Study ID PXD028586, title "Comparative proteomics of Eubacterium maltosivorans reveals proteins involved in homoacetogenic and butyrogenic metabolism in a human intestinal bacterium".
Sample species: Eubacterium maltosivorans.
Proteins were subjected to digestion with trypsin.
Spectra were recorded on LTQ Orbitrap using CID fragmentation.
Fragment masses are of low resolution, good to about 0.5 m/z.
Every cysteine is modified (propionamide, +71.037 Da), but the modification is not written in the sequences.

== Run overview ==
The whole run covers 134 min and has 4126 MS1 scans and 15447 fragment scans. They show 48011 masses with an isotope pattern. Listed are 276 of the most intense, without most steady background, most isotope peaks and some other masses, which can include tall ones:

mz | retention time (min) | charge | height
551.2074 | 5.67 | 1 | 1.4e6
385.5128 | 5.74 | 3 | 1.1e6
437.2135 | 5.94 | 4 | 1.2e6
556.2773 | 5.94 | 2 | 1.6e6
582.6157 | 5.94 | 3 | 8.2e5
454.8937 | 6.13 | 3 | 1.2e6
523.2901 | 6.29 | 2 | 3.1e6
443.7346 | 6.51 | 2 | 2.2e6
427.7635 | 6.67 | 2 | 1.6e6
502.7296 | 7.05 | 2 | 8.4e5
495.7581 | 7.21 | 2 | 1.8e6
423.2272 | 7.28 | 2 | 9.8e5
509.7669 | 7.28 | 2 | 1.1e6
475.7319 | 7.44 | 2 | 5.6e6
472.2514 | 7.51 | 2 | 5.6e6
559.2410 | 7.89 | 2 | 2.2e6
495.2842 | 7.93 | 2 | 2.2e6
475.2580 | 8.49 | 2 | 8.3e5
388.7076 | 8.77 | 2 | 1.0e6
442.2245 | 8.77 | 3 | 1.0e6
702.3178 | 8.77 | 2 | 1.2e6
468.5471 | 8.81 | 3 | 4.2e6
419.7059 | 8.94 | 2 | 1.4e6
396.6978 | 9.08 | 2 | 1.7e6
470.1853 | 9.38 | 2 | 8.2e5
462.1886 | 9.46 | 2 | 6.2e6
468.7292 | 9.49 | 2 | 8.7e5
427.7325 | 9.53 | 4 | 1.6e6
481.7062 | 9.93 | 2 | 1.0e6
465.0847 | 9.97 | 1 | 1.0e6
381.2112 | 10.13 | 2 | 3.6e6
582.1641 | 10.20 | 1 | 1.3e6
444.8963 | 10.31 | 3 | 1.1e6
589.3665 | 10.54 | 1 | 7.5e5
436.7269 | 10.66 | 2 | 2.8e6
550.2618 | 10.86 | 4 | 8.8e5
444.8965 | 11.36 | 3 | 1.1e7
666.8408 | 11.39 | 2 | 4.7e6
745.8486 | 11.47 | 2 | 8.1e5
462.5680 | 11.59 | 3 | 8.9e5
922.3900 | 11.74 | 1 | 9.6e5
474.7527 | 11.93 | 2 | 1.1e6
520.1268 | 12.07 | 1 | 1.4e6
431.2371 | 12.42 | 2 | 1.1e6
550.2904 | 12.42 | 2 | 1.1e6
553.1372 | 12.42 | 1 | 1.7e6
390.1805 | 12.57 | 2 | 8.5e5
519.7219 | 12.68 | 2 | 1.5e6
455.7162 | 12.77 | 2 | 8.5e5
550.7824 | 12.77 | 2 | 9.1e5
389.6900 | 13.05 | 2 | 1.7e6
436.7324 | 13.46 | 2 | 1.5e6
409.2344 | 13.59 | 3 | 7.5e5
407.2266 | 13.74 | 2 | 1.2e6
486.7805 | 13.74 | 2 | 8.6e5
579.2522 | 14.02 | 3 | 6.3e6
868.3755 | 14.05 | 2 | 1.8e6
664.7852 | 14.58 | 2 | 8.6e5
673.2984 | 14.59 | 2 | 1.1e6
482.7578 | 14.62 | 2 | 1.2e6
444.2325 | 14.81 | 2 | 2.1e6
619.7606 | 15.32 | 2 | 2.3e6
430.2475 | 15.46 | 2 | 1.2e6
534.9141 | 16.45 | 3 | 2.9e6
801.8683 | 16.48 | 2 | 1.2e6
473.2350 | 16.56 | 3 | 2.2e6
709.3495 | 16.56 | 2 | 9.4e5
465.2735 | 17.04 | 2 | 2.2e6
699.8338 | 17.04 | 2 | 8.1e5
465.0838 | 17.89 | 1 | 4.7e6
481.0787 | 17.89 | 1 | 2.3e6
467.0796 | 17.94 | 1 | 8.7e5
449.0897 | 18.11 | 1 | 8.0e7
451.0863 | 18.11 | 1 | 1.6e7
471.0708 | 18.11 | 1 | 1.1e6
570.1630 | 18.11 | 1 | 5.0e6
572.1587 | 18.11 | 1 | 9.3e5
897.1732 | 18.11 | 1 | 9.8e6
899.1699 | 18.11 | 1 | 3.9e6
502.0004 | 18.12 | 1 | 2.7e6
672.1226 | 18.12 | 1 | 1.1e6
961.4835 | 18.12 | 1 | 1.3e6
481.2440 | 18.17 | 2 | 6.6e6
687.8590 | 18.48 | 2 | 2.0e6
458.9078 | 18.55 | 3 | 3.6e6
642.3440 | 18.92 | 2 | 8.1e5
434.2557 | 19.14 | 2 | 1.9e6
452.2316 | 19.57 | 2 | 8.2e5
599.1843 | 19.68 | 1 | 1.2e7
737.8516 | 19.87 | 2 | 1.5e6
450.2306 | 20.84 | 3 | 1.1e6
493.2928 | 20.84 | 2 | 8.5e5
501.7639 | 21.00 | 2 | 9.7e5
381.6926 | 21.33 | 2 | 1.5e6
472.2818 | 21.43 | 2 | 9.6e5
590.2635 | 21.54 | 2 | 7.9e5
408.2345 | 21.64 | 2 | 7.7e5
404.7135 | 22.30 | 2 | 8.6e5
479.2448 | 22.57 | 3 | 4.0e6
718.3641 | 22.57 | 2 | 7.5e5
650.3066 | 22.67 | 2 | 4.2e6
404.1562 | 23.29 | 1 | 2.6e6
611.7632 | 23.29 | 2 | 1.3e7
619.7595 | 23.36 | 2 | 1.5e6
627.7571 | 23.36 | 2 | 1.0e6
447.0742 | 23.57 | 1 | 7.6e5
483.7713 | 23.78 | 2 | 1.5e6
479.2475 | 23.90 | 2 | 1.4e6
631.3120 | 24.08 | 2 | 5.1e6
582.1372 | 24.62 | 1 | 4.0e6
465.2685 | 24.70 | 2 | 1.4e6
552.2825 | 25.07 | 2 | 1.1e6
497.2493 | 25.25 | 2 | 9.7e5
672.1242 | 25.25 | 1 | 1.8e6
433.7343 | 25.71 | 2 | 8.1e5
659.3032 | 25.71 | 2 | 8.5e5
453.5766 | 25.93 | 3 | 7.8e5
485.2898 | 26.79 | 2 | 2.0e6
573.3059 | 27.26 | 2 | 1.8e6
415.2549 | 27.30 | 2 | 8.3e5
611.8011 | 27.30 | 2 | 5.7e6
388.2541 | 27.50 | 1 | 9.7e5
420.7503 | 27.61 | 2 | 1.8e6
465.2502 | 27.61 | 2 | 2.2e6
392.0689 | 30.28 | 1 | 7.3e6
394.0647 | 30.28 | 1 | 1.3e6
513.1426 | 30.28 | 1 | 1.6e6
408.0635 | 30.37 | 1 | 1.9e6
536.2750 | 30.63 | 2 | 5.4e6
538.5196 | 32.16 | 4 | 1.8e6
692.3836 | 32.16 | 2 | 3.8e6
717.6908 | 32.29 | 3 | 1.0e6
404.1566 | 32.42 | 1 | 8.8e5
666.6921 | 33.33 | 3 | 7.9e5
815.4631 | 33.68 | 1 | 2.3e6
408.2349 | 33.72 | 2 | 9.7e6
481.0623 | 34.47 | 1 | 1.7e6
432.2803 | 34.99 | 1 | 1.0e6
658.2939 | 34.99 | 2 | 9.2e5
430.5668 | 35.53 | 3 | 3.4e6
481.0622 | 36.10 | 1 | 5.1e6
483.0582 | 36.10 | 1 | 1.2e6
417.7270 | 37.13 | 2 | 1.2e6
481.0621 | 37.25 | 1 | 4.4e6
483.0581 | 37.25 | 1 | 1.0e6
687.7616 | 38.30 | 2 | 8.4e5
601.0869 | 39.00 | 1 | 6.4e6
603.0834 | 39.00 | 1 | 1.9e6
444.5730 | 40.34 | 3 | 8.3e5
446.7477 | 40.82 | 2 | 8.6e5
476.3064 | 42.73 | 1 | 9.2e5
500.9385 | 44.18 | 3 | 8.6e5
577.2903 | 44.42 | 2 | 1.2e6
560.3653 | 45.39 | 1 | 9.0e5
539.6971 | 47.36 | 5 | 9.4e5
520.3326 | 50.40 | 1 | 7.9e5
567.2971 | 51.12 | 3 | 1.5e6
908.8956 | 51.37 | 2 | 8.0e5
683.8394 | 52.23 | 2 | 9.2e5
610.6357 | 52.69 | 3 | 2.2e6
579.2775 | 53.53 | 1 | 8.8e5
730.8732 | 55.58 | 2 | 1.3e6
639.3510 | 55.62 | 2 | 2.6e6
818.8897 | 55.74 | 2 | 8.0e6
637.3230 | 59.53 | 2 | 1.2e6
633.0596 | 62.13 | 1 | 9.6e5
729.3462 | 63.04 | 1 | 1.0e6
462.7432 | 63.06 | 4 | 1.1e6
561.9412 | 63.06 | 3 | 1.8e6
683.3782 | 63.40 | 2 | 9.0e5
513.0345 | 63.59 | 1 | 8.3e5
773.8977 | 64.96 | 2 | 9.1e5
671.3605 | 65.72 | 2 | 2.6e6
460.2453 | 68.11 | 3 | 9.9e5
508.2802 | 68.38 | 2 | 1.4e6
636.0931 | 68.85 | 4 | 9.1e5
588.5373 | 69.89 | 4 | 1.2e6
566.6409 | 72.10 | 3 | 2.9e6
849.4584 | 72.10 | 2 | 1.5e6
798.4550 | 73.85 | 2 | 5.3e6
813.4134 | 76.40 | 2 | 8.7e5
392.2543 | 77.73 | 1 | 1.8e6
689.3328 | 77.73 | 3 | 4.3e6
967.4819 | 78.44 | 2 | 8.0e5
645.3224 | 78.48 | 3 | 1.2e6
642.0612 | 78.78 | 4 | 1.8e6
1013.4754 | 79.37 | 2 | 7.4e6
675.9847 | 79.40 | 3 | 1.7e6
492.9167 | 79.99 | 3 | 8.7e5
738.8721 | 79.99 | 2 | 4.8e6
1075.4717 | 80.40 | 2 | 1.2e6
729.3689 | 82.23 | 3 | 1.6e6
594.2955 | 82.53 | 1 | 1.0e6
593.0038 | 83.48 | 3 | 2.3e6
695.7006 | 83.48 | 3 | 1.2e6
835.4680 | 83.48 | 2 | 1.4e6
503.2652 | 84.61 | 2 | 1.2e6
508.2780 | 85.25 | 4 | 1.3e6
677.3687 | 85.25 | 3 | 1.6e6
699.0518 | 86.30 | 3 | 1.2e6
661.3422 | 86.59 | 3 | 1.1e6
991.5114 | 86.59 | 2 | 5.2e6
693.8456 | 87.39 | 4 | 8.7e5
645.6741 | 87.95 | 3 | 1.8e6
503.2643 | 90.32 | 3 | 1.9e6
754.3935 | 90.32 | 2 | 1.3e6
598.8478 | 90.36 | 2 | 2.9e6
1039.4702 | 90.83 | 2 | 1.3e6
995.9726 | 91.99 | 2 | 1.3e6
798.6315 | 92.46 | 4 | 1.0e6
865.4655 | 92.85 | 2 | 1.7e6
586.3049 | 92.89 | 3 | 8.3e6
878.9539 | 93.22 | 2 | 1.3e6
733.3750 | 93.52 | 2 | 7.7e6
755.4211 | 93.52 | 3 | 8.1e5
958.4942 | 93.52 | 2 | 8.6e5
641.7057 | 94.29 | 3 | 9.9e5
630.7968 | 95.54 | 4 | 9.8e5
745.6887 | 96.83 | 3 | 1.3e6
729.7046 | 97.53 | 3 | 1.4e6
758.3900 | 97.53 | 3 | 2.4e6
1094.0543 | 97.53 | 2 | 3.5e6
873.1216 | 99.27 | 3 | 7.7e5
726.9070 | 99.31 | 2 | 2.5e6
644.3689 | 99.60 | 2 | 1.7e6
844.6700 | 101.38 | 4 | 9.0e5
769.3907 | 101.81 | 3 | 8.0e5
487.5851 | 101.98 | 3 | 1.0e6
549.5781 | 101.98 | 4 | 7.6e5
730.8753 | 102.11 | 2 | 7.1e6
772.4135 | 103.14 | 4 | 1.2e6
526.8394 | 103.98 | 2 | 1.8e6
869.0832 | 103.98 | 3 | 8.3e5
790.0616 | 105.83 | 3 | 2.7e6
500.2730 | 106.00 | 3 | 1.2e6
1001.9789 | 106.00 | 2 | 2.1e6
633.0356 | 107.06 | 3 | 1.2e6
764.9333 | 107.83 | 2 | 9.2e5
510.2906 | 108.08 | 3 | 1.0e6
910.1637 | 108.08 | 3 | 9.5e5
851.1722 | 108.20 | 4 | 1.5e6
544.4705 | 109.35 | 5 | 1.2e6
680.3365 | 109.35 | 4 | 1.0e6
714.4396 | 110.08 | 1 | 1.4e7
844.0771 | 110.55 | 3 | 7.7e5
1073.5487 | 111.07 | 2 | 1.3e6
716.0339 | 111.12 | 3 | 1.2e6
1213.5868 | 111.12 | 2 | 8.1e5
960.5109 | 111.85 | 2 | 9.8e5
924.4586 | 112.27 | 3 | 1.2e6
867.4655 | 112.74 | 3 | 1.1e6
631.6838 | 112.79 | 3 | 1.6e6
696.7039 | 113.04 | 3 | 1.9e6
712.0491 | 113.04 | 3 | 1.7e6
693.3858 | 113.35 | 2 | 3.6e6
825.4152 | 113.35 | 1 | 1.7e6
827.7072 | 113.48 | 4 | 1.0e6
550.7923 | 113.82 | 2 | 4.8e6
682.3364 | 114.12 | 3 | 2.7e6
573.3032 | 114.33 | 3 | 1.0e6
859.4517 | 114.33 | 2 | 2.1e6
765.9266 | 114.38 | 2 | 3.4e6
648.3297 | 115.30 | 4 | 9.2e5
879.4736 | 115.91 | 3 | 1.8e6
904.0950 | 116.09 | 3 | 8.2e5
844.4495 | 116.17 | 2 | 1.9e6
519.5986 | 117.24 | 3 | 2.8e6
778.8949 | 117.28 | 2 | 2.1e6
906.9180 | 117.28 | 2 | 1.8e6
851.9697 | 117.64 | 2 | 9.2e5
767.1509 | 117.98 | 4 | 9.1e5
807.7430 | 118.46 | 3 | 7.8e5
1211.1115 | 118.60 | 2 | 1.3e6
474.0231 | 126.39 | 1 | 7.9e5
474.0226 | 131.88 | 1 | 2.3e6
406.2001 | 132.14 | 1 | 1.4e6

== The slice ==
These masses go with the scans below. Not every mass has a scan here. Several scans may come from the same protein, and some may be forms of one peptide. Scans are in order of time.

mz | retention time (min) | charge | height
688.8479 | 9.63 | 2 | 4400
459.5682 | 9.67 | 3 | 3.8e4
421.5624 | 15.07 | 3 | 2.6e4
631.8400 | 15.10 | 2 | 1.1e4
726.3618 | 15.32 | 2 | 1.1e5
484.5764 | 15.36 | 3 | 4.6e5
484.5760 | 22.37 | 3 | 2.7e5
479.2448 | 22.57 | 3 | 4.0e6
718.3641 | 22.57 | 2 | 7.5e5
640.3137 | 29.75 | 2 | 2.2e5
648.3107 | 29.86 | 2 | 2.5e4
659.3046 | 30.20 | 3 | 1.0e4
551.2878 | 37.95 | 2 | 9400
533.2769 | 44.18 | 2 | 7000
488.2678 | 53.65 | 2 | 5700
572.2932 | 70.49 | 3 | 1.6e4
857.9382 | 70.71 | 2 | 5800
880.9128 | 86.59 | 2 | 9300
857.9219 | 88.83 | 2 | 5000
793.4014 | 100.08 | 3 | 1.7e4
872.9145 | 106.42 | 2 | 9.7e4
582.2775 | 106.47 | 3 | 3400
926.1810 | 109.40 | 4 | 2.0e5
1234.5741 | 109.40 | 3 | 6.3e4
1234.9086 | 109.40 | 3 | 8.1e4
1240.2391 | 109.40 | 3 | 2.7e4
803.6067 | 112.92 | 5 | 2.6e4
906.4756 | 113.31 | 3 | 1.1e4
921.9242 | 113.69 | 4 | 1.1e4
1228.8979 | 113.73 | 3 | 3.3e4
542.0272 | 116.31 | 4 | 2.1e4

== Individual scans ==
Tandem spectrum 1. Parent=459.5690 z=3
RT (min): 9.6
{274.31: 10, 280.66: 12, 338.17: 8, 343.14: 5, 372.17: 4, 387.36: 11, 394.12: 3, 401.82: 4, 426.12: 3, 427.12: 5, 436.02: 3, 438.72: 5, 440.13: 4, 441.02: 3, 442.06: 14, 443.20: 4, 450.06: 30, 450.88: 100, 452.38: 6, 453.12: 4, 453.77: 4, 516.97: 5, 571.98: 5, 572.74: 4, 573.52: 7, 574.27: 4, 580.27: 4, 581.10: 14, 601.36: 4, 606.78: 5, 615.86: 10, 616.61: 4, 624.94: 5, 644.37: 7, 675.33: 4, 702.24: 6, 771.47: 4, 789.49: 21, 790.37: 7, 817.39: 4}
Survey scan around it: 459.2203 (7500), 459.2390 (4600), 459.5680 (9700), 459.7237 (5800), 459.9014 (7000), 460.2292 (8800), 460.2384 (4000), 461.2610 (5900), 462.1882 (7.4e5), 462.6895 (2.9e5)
Peptide: SEKEVEDGLKDK
Posterior probability: 0.99
Next best: none found
Protein: CTP synthase (pyrG, A0A4P9CAG8)
Fragment assignments:
280.66  y5++
338.17  y6++
452.38  y8++
516.97  y9++
581.10  y10++
615.86  b11++
675.33  y6
702.24  b6
817.39  b7

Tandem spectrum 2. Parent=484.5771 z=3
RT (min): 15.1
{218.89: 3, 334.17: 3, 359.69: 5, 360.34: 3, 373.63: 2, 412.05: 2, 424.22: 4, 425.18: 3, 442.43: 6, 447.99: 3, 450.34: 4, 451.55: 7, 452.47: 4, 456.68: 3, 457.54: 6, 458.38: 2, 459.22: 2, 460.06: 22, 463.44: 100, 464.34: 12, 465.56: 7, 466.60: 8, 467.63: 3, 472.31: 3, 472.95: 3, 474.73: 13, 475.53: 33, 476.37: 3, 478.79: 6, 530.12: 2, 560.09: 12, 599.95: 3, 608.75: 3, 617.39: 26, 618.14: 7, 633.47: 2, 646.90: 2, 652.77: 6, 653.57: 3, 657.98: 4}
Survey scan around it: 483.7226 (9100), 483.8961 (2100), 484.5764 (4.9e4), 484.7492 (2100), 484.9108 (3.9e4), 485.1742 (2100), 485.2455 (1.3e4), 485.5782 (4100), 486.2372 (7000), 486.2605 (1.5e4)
Peptide: M(ox)ADSIAESTGAVKR
Posterior probability: 0.99
Next best: none found
Protein: Zinc ABC transporter substrate-binding protein (CPZ25_015310, A0A4P9CAK8)
Fragment assignments:
218.89  b2
460.06  y9++
530.12  y5
560.09  y11++
617.39  y12++

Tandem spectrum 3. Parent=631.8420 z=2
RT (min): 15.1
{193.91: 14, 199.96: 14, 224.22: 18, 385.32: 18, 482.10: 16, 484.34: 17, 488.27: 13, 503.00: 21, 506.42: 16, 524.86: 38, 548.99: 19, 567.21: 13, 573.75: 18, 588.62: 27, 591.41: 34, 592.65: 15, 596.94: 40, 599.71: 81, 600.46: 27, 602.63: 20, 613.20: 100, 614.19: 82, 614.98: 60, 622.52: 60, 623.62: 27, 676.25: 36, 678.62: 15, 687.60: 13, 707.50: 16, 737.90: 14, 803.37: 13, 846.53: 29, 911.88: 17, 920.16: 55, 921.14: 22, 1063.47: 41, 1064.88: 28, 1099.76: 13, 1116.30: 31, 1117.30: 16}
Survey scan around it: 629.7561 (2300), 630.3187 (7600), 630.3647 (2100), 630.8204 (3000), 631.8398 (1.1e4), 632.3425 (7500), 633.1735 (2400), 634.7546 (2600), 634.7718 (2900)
Peptide: AQGSDKGIYPVK
Posterior probability: 0.90
Next best: none found
Protein: Iron-sulfur cluster carrier protein (CPZ25_002205, A0A4P9C4F2)
Fragment assignments:
199.96  b2
488.27  y4-H2O
622.52  prec-H2O++
676.25  y6
920.16  b9
921.14  b9 isotope
1063.47  y10
1116.30  b11
1117.30  b11 isotope

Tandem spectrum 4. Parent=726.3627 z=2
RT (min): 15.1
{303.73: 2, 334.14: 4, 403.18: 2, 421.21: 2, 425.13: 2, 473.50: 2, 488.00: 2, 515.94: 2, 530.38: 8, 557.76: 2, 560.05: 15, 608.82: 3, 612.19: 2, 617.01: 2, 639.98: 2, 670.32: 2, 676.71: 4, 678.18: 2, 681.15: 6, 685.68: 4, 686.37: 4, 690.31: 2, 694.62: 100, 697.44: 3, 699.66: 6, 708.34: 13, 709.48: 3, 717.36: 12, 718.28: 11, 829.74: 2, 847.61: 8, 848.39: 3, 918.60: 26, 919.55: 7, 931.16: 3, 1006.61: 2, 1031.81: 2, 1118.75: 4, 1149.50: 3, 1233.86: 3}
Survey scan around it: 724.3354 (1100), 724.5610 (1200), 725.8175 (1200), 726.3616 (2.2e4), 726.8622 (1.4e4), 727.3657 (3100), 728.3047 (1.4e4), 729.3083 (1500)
Peptide: M(ox)ADSIAESTGAVKR
Posterior probability: 0.99
Next best: none found
Protein: Zinc ABC transporter substrate-binding protein (CPZ25_015310, A0A4P9CAK8)
Fragment assignments:
334.14  b3
403.18  b4-H2O
421.21  b4
473.50  y4
530.38  y5
560.05  y11++
717.36  prec-H2O++
847.61  y8
918.60  y9
919.55  y9 isotope
1031.81  y10
1118.75  y11
1149.50  b12
1233.86  y12

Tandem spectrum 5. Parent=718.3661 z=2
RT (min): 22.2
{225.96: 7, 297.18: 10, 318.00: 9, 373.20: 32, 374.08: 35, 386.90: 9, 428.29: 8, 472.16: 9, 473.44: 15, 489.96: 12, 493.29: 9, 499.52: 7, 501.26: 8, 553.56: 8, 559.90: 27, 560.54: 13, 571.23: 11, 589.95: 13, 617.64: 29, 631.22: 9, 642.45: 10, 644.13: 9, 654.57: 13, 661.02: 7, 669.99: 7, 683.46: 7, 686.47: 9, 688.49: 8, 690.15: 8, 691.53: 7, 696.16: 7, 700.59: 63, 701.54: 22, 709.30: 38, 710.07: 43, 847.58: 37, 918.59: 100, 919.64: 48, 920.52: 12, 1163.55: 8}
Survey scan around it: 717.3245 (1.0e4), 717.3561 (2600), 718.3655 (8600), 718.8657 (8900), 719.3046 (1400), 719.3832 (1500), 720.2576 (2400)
Against scan 4, the neutral mass is about 15.99 Da lighter. The peaks in common include that scan's y4, y8, y9 and y11++.
Peptide: MADSIAESTGAVKR
Posterior probability: 0.90
Next best: none found
Protein: Zinc ABC transporter substrate-binding protein (CPZ25_015310, A0A4P9CAK8)
Fragment assignments:
473.44  y4
501.26  b5-NH3
559.90  y11++
571.23  b6-H2O
617.64  y12++
644.13  y13-H2O++
709.30  prec-H2O++
847.58  y8
918.59  y9
919.64  y9 isotope

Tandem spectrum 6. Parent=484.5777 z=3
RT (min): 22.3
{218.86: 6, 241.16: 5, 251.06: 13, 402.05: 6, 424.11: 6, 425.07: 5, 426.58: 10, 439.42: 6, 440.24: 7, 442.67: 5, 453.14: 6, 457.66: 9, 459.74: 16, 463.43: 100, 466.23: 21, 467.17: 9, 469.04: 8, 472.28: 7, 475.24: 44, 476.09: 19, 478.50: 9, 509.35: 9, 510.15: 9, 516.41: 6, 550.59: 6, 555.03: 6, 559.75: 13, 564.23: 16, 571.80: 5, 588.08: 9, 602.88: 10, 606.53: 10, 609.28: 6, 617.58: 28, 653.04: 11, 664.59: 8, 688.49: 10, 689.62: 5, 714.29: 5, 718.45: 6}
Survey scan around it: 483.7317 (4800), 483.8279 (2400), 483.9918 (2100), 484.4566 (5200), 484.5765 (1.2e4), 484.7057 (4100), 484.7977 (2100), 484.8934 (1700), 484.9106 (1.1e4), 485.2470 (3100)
Same precursor as scan 2, but 7 min later. Shared peaks include that scan's y9++, y11++ and y12++.
Peptide: M(ox)ADSIAESTGAVKR
Posterior probability: 0.99
Next best: none found
Protein: Zinc ABC transporter substrate-binding protein (CPZ25_015310, A0A4P9CAK8)
Fragment assignments:
459.74  y9++
559.75  y11++
617.58  y12++
653.04  y13++
718.45  y7

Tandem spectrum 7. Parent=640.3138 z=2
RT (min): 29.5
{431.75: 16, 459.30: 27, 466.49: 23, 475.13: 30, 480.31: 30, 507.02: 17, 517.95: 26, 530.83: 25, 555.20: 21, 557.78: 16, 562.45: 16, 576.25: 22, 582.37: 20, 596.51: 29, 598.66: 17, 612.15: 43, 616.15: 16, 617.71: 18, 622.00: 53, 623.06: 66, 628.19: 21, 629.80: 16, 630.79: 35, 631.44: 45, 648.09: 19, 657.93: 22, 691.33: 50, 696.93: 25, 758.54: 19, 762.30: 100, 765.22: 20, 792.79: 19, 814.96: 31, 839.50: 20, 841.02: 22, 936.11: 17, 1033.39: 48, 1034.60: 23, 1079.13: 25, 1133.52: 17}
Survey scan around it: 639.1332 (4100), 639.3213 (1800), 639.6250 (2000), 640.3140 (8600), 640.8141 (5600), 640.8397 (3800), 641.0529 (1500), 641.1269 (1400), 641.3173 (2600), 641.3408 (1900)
Peptide: MADSIAESTGAVK
Posterior probability: 0.99
Next best: none found
Protein: Zinc ABC transporter substrate-binding protein (CPZ25_015310, A0A4P9CAK8)
Fragment assignments:
475.13  y5
517.95  b5
562.45  y6
631.44  prec-H2O++
691.33  y7
762.30  y8
1133.52  b12

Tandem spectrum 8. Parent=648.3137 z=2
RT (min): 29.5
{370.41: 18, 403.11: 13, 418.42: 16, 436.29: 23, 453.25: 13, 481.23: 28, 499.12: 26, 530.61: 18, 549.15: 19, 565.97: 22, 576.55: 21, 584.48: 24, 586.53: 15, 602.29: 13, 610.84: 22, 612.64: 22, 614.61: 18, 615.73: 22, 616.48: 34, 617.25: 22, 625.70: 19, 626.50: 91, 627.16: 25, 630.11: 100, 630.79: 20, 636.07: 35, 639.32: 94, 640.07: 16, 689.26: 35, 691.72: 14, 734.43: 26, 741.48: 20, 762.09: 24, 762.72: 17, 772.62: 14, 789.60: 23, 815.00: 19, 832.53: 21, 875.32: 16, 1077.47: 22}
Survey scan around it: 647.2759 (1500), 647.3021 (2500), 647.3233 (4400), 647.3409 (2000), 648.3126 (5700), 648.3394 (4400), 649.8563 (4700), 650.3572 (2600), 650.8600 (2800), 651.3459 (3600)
Peptide: M(ox)ADSIAESTGAVK
Posterior probability: 0.90
Next best: none found
Protein: Zinc ABC transporter substrate-binding protein (CPZ25_015310, A0A4P9CAK8)
Fragment assignments:
403.11  b4-H2O
639.32  prec-H2O++
734.43  b7
875.32  y9
1077.47  y11

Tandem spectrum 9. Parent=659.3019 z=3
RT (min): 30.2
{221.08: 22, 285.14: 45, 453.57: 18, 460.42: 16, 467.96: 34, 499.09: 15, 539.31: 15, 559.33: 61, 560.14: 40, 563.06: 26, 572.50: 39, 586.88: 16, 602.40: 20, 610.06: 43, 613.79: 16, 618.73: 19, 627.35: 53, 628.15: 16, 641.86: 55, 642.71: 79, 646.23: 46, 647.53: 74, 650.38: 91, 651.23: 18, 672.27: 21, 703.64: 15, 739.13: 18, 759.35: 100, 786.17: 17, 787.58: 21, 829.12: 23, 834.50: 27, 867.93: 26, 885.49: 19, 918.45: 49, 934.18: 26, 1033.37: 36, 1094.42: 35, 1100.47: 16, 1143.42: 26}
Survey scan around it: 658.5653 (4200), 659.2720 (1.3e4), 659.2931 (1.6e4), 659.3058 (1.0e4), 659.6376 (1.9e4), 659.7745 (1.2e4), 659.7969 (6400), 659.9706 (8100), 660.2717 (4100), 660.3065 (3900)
Peptide: QLNACHNVTQQDFDSGK
Posterior probability: 0.60
Next best: anything else [0.40]
Protein: Zinc ABC transporter substrate-binding protein (CPZ25_015310, A0A4P9CAK8), if the peptide is right
Fragment assignments:
563.06  y10++
786.17  b13++
834.50  b14-H2O++ or b7-H2O
867.93  y15++

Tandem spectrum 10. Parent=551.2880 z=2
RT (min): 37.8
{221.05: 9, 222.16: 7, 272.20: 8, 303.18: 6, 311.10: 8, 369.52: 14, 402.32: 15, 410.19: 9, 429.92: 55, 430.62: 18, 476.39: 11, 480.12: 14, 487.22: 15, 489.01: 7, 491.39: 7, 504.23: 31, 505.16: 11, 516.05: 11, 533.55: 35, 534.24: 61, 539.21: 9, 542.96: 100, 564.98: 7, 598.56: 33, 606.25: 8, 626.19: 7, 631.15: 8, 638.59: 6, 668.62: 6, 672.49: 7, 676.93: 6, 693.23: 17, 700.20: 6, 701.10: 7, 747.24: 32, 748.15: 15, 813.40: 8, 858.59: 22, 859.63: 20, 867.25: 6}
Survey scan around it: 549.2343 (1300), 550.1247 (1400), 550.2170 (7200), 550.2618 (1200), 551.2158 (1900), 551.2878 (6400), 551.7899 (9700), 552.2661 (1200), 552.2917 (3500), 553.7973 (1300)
Peptide: AGDPYPVINR
Posterior probability: 0.99
Next best: none found
Protein: Peptidase S8/S53 domain-containing protein (CPZ25_018230, A0A4P9CC40)
Fragment assignments:
272.20  y2-NH3
402.32  y3
429.92  y7++
487.22  y8++ or b5-NH3
504.23  b5
505.16  b5 isotope
516.05  y9++
598.56  y5
672.49  a7
813.40  b8
858.59  y7

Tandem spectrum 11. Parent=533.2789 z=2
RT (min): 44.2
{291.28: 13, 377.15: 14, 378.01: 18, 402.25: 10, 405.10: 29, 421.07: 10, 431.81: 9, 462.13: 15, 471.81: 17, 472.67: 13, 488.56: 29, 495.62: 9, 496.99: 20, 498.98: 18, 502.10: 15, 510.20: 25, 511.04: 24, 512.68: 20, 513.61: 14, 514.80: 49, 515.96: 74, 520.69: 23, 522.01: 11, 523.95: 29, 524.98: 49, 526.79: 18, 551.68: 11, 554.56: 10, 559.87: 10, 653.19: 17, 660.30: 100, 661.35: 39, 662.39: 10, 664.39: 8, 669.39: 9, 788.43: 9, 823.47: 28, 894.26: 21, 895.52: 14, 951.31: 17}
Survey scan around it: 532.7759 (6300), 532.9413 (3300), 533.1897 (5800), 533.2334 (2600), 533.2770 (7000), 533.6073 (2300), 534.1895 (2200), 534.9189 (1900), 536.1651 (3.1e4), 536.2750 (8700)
Peptide: LGAYPCELK at M+1
Posterior probability: 0.99
Next best: none found
Protein: CTP synthase (pyrG, A0A4P9CAG8)
Fragment assignments:
405.10  b4
502.10  b5
523.95  prec-H2O++
660.30  y5
661.35  y5 isotope
823.47  y6
894.26  y7
951.31  y8

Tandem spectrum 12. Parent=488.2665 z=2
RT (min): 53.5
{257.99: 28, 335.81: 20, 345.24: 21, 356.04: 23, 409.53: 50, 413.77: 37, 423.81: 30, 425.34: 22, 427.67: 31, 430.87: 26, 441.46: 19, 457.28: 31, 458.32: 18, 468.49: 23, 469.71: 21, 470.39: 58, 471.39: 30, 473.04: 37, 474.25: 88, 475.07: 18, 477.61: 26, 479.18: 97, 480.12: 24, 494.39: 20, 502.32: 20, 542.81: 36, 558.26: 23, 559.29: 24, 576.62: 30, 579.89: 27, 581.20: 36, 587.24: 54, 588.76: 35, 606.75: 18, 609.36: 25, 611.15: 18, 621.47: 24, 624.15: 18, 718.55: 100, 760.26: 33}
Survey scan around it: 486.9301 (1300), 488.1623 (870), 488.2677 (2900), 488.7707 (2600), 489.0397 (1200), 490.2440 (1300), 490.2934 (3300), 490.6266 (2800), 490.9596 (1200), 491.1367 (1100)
Peptide: TGVMIEGIR
Posterior probability: 0.99
Next best: none found
Protein: Leucine--tRNA ligase (leuS, A0A4P9C6Z3)
Fragment assignments:
257.99  b3
345.24  y3
409.53  y7++
474.25  y4
475.07  y4 isotope
479.18  prec-H2O++
502.32  b5
587.24  y5
718.55  y6

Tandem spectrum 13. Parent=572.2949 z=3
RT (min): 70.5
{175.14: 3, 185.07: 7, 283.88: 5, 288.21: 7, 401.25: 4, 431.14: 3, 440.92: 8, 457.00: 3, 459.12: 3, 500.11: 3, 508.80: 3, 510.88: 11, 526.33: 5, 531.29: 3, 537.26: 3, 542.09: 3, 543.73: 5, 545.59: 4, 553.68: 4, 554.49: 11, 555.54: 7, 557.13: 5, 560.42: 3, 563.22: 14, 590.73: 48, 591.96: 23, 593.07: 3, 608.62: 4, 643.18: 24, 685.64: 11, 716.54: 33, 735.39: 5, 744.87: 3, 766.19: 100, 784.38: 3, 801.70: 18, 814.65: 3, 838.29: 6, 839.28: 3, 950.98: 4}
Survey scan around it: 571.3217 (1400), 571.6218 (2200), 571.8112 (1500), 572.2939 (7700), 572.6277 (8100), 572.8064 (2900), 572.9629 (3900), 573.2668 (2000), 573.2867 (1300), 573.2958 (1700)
Peptide: IAVFGESHIDEVAAEK
Posterior probability: 0.90
Next best: none found
Protein: Iron-sulfur cluster carrier protein (CPZ25_002205, A0A4P9C4F2)
Fragment assignments:
185.07  b2
401.25  y4-NH3
431.14  b4
510.88  y14+++
590.73  b11-H2O++
643.18  y12++
716.54  y13++
766.19  y14++
801.70  y15++

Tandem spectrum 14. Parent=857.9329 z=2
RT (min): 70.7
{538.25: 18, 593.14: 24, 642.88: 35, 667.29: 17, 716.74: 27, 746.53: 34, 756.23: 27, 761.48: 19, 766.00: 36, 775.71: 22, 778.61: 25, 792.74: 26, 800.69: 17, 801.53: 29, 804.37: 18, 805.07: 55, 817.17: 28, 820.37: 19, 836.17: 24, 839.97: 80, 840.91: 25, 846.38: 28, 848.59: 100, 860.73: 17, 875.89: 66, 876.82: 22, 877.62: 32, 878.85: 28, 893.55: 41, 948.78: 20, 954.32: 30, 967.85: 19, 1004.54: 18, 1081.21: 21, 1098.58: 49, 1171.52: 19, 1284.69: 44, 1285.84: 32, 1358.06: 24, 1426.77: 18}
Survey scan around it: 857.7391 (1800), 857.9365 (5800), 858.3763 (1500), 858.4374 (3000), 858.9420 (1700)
Same neutral mass as scan 13, in a different charge state and at about the same time. Recurring here: that scan's y12++, y13++, y14++ and y15++.
Peptide: IAVFGESHIDEVAAEK
Posterior probability: 0.90
Next best: none found
Protein: Iron-sulfur cluster carrier protein (CPZ25_002205, A0A4P9C4F2)
Fragment assignments:
642.88  y12++
716.74  y13++
761.48  y7
766.00  y14++
801.53  y15++
848.59  prec-H2O++
954.32  b9
1098.58  y10
1284.69  y12
1285.84  y12 isotope

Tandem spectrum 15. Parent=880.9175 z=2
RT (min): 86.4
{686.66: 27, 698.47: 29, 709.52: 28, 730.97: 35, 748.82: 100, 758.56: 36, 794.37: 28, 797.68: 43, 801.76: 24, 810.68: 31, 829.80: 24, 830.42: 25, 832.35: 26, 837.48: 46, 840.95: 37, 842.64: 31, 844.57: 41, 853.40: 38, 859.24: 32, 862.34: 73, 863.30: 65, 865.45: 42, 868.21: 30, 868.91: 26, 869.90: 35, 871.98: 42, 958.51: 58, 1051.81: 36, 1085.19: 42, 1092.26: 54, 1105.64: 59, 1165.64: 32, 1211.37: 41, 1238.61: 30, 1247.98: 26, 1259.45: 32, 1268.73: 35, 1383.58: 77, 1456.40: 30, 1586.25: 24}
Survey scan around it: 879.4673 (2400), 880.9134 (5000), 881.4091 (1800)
Peptide: TYLDYM(ox)NENVDVLR
Posterior probability: 0.99
Next best: none found
Protein: Zinc ABC transporter substrate-binding protein (CPZ25_015310, A0A4P9CAK8)
Fragment assignments:
698.47  y6-NH3
748.82  y12++
830.42  y13++
844.57  y7
871.98  prec-H2O++
958.51  y8
1105.64  y9
1259.45  b10
1268.73  y10
1383.58  y11

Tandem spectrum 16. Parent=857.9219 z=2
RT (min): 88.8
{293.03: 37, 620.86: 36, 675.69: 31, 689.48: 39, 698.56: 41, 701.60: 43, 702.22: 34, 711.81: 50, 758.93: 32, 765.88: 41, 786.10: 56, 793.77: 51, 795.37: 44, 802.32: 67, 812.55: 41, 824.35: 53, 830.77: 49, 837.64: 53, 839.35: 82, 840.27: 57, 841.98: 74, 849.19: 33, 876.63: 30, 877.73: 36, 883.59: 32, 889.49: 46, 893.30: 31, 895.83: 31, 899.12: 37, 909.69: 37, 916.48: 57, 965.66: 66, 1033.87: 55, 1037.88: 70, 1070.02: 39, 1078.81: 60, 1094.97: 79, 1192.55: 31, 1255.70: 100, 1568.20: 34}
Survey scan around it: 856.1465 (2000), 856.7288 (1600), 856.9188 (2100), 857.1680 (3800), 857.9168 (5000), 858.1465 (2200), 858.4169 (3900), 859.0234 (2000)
Peptide: YEVNDEYIQTLAEK
Posterior probability: 0.90
Next best: none found
Protein: CTP synthase (pyrG, A0A4P9CAG8)
Fragment assignments:
293.03  b2
689.48  y6
802.32  y7
849.19  prec-H2O++
965.66  y8
1094.97  y9
1255.70  b10

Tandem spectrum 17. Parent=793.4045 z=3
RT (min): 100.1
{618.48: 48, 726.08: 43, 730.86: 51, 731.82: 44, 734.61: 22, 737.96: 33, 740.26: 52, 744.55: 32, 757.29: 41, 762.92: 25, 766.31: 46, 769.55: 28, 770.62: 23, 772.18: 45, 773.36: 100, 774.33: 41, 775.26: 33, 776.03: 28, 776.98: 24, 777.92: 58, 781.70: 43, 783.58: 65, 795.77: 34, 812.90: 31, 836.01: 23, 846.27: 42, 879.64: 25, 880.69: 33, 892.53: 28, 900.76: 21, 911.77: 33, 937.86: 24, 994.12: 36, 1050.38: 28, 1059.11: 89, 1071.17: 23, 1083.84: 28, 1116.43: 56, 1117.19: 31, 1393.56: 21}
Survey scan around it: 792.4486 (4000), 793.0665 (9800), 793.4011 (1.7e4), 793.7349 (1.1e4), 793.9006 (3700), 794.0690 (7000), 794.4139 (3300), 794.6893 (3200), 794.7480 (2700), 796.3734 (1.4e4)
Peptide: no confident match

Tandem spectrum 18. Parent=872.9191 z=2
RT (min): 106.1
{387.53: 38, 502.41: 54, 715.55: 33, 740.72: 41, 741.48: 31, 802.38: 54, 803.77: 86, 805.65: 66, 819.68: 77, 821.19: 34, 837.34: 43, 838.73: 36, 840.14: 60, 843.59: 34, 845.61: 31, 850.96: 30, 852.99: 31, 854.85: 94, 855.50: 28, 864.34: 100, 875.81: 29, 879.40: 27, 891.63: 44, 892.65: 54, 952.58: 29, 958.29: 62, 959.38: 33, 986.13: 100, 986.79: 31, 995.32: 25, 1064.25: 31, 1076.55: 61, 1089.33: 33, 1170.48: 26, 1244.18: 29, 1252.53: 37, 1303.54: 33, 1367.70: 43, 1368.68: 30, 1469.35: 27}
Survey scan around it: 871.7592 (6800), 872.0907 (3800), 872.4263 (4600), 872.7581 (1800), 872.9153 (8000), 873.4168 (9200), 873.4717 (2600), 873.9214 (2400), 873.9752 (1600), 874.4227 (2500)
Compared with scan 15, this peptide measures about 16.00 Da lighter. Recurring here: scan 15's y8. Moved by the same mass: that scan's y9 to 1089.33, y10 to 1252.53, y11 to 1367.70.
Peptide: TYLDYMNENVDVLR
Posterior probability: 0.99
Next best: none found
Protein: Zinc ABC transporter substrate-binding protein (CPZ25_015310, A0A4P9CAK8)
Fragment assignments:
387.53  y3
502.41  y4
715.55  y6
864.34  prec-H2O++
958.29  y8
959.38  y8 isotope
1089.33  y9
1252.53  y10
1367.70  y11
1368.68  y11 isotope

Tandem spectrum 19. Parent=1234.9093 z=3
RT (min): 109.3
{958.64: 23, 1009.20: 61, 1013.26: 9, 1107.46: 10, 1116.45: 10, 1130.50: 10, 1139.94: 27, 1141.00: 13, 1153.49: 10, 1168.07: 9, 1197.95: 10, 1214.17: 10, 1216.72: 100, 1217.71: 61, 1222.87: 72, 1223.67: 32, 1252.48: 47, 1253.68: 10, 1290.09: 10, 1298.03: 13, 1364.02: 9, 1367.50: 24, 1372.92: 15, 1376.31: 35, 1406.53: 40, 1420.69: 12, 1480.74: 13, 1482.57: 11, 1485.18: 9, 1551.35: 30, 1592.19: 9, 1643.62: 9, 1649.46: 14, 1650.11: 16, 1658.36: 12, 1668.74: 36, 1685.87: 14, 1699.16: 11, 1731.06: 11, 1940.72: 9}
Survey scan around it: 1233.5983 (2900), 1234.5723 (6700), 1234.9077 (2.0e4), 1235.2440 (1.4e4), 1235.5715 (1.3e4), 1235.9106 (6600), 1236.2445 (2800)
Peptide: QLNACHNVTQQDFDSGKTYLDYMNENVDVLR at M+1
Posterior probability: 0.85
Next best: anything else [0.15]
Protein: Zinc ABC transporter substrate-binding protein (CPZ25_015310, A0A4P9CAK8)
Fragment assignments:
958.64  y8
1009.20  y17++
1116.45  y28+++
1139.94  y19++
1168.07  b20++
1197.95  y20++
1216.72  b21-H2O++
1252.48  y10
1253.68  y10 isotope
1298.03  b22-H2O++
1367.50  y11 or y23-H2O++
1372.92  b23++
1376.31  y23++
1420.69  b24-H2O++
1480.74  y12
1482.57  y25++
1485.18  b25-H2O++
1551.35  b26++ or y26++
1592.19  b27-NH3++ or b27-H2O++
1643.62  y13
1649.46  b28-H2O++
1658.36  b28++
1668.74  b14-NH3
1685.87  b14
1731.06  y29++

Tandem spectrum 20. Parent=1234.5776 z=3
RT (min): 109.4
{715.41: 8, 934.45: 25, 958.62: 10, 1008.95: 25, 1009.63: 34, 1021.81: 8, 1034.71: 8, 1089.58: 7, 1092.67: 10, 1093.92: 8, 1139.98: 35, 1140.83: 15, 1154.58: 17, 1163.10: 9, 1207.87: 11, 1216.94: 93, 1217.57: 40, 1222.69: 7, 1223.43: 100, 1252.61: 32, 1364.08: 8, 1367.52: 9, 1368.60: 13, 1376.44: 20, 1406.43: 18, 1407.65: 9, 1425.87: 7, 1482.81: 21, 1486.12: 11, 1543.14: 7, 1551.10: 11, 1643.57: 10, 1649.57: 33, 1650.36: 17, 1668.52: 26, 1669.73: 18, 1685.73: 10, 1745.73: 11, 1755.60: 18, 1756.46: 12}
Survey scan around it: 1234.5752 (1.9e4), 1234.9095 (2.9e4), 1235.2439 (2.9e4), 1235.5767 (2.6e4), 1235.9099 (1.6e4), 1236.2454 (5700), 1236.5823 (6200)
Against scan 18, the neutral mass is about 1956.89 Da heavier. Recurring here: that scan's y6, y8, y9, y10 and y11.
Peptide: QLNACHNVTQQDFDSGKTYLDYMNENVDVLR
Posterior probability: 0.90
Next best: none found
Protein: Zinc ABC transporter substrate-binding protein (CPZ25_015310, A0A4P9CAK8)
Fragment assignments:
715.41  y6
934.45  b8-NH3
958.62  y8
1008.95  y17++
1089.58  y9
1092.67  y27+++
1139.98  y19++
1154.58  y29+++
1216.94  b21-H2O++ or b21-NH3++
1252.61  y10
1364.08  b23-NH3++ or b23-H2O++
1367.52  y11
1376.44  y23++
1425.87  y24++
1482.81  y25++
1551.10  b26++ or y26++
1643.57  y13
1649.57  b28-H2O++ or b28-NH3++
1685.73  b14

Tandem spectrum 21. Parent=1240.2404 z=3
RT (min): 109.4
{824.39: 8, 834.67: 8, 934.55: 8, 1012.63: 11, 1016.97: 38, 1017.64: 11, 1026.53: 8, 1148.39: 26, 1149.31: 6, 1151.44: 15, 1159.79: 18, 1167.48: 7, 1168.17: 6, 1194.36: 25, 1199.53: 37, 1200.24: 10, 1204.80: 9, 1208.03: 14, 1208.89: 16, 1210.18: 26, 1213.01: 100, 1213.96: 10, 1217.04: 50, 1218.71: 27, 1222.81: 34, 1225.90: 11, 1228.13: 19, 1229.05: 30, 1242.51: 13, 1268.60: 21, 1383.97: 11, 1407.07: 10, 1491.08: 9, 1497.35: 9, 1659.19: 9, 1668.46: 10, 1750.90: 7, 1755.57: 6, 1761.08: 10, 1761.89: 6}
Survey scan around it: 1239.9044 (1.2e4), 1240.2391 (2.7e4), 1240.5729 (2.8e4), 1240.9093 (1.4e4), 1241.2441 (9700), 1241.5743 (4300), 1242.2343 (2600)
Peptide: QLNACHNVTQQDFDSGKTYLDYM(ox)NENVDVLR at M+1
Posterior probability: 0.45
Next best: QLNACHN(deam)VTQQDFDSGKTYLDYM(ox)NENVDVLR [0.05]; anything else [0.50]
Protein: Zinc ABC transporter substrate-binding protein (CPZ25_015310, A0A4P9CAK8), if the peptide is right
Fragment assignments (top candidate):
834.67  b7-H2O or b14-H2O++
934.55  b8-NH3
1016.97  y17++
1148.39  y19++
1168.17  b20++
1217.04  b21-H2O++
1225.90  b21++
1268.60  y10
1383.97  y11
1491.08  y25++
1761.08  y14
1761.89  y14 isotope

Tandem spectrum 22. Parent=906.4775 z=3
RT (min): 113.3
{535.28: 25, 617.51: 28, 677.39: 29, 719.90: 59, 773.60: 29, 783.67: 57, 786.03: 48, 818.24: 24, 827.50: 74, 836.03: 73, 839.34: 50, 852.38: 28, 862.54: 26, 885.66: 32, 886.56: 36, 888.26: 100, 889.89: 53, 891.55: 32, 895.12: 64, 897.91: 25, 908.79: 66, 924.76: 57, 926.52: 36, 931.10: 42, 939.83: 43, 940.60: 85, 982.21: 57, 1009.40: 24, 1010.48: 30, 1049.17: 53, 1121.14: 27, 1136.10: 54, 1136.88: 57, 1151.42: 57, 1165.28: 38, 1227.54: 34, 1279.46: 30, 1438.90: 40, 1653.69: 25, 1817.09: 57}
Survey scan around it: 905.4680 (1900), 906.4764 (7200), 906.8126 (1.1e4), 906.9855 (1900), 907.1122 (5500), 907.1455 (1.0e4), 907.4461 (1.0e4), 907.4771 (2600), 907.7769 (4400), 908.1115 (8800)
Peptide: AAELLELVGLSDRAQSYPSQLSGGQK
Posterior probability: 0.90
Next best: none found
Protein: ABC transporter (CPZ25_017655, A0A4P9CEB9)
Fragment assignments:
535.28  y15-H2O+++
719.90  b14++
783.67  b15++
818.24  b16-H2O++
827.50  b16++
839.34  b8
908.79  b17++
939.83  y18++
1009.40  b10
1151.42  y11
1165.28  b22++
1279.46  y12
1438.90  b14
1653.69  b16
1817.09  b17

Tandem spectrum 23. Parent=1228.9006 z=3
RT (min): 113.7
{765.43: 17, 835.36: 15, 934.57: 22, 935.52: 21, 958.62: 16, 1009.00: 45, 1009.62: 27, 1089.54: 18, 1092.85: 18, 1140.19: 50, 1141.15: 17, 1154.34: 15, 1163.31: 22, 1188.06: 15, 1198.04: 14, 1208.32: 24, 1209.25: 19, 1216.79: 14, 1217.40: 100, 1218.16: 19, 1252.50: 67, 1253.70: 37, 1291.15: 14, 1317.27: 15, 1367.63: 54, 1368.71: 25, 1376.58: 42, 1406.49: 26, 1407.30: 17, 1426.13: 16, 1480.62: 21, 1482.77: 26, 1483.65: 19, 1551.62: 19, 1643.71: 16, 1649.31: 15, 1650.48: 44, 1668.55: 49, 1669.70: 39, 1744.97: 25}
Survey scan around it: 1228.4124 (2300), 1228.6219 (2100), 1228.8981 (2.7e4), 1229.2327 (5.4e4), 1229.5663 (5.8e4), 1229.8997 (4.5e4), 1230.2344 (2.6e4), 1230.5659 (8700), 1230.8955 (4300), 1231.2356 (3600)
Relative to scan 20, this peptide measures about 17.03 Da lighter. The peaks in common include scan 20's y11, y13, y17++, y19++, y23++, y24++, y25++ and y29+++. Moved by the same mass: that scan's b14 to 1668.55.
Peptide: (pyro)-QLNACHNVTQQDFDSGKTYLDYMNENVDVLR
Posterior probability: 0.99
Next best: none found
Protein: Zinc ABC transporter substrate-binding protein (CPZ25_015310, A0A4P9CAK8)
Fragment assignments:
835.36  b7
934.57  b8
958.62  y8
1009.00  y17++
1089.54  y9
1140.19  y19++
1154.34  y29+++
1163.31  b10
1198.04  y20++
1217.40  b21++
1252.50  y10
1367.63  y11
1368.71  y11 isotope
1376.58  y23++
1406.49  b12
1407.30  b12 isotope
1426.13  y24++
1480.62  y12
1482.77  y25++
1551.62  y26++
1643.71  y13
1650.48  b14-H2O
1668.55  b14
1669.70  b14 isotope
1744.97  y14

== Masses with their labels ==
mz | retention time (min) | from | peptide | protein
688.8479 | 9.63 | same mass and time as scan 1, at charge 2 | SEKEVEDGLKDK | pyrG
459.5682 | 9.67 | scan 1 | SEKEVEDGLKDK | pyrG
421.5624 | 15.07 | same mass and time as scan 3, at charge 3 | AQGSDKGIYPVK | Iron-sulfur cluster carrier protein (A0A4P9C4F2)
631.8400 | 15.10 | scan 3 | AQGSDKGIYPVK | Iron-sulfur cluster carrier protein (A0A4P9C4F2)
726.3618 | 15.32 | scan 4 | M(ox)ADSIAESTGAVKR | Zinc ABC transporter substrate-binding protein (A0A4P9CAK8)
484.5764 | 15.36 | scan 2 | M(ox)ADSIAESTGAVKR | Zinc ABC transporter substrate-binding protein (A0A4P9CAK8)
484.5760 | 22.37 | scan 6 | M(ox)ADSIAESTGAVKR | Zinc ABC transporter substrate-binding protein (A0A4P9CAK8)
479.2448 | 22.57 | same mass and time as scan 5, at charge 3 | MADSIAESTGAVKR | Zinc ABC transporter substrate-binding protein (A0A4P9CAK8)
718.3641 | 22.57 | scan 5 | MADSIAESTGAVKR | Zinc ABC transporter substrate-binding protein (A0A4P9CAK8)
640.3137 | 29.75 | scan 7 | MADSIAESTGAVK | Zinc ABC transporter substrate-binding protein (A0A4P9CAK8)
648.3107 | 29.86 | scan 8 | M(ox)ADSIAESTGAVK | Zinc ABC transporter substrate-binding protein (A0A4P9CAK8)
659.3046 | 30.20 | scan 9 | QLNACHNVTQQDFDSGK (uncertain) | Zinc ABC transporter substrate-binding protein (A0A4P9CAK8), if the peptide is right
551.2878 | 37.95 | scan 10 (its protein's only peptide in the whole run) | AGDPYPVINR | Peptidase S8/S53 domain-containing protein (A0A4P9CC40) (rests on one peptide)
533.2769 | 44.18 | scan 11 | LGAYPCELK at M+1 | pyrG
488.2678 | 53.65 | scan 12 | TGVMIEGIR | leuS
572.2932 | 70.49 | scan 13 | IAVFGESHIDEVAAEK | Iron-sulfur cluster carrier protein (A0A4P9C4F2)
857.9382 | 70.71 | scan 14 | IAVFGESHIDEVAAEK | Iron-sulfur cluster carrier protein (A0A4P9C4F2)
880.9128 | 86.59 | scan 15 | TYLDYM(ox)NENVDVLR | Zinc ABC transporter substrate-binding protein (A0A4P9CAK8)
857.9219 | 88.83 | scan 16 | YEVNDEYIQTLAEK | pyrG
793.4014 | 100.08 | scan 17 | no label | -
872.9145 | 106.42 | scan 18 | TYLDYMNENVDVLR | Zinc ABC transporter substrate-binding protein (A0A4P9CAK8)
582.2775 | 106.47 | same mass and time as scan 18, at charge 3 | TYLDYMNENVDVLR | Zinc ABC transporter substrate-binding protein (A0A4P9CAK8)
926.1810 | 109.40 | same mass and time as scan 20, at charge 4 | QLNACHNVTQQDFDSGKTYLDYMNENVDVLR | Zinc ABC transporter substrate-binding protein (A0A4P9CAK8)
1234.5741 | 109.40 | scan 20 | QLNACHNVTQQDFDSGKTYLDYMNENVDVLR | Zinc ABC transporter substrate-binding protein (A0A4P9CAK8)
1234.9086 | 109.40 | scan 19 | QLNACHNVTQQDFDSGKTYLDYMNENVDVLR at M+1 | Zinc ABC transporter substrate-binding protein (A0A4P9CAK8)
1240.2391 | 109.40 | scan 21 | QLNACHNVTQQDFDSGKTYLDYM(ox)NENVDVLR at M+1 (only a guess) | Zinc ABC transporter substrate-binding protein (A0A4P9CAK8), if the peptide is right
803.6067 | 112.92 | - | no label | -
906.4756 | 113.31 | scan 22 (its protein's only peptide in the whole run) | AAELLELVGLSDRAQSYPSQLSGGQK | ABC transporter (A0A4P9CEB9) (rests on one peptide)
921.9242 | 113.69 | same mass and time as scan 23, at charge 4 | (pyro)-QLNACHNVTQQDFDSGKTYLDYMNENVDVLR | Zinc ABC transporter substrate-binding protein (A0A4P9CAK8)
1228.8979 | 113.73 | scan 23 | (pyro)-QLNACHNVTQQDFDSGKTYLDYMNENVDVLR | Zinc ABC transporter substrate-binding protein (A0A4P9CAK8)
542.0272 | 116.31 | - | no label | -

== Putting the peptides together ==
- Scans 1, 11 and 16: 3 peptides of CTP synthase (pyrG, A0A4P9CAG8). These scans cover residues 215-226, 435-443 and 466-479 of its 540 residues.
- Scans 2, 4, 5, 6, 7, 8, 15, 18, 19, 20 and 23: 4 peptides of Zinc ABC transporter substrate-binding protein (CPZ25_015310, A0A4P9CAK8). These scans cover residues 280-324 of its 328 residues. Scans 9 and 21 may belong here too.
- Scans 3, 13 and 14: 2 peptides of Iron-sulfur cluster carrier protein (CPZ25_002205, A0A4P9C4F2). These scans cover residues 93-104 and 222-237 of its 278 residues.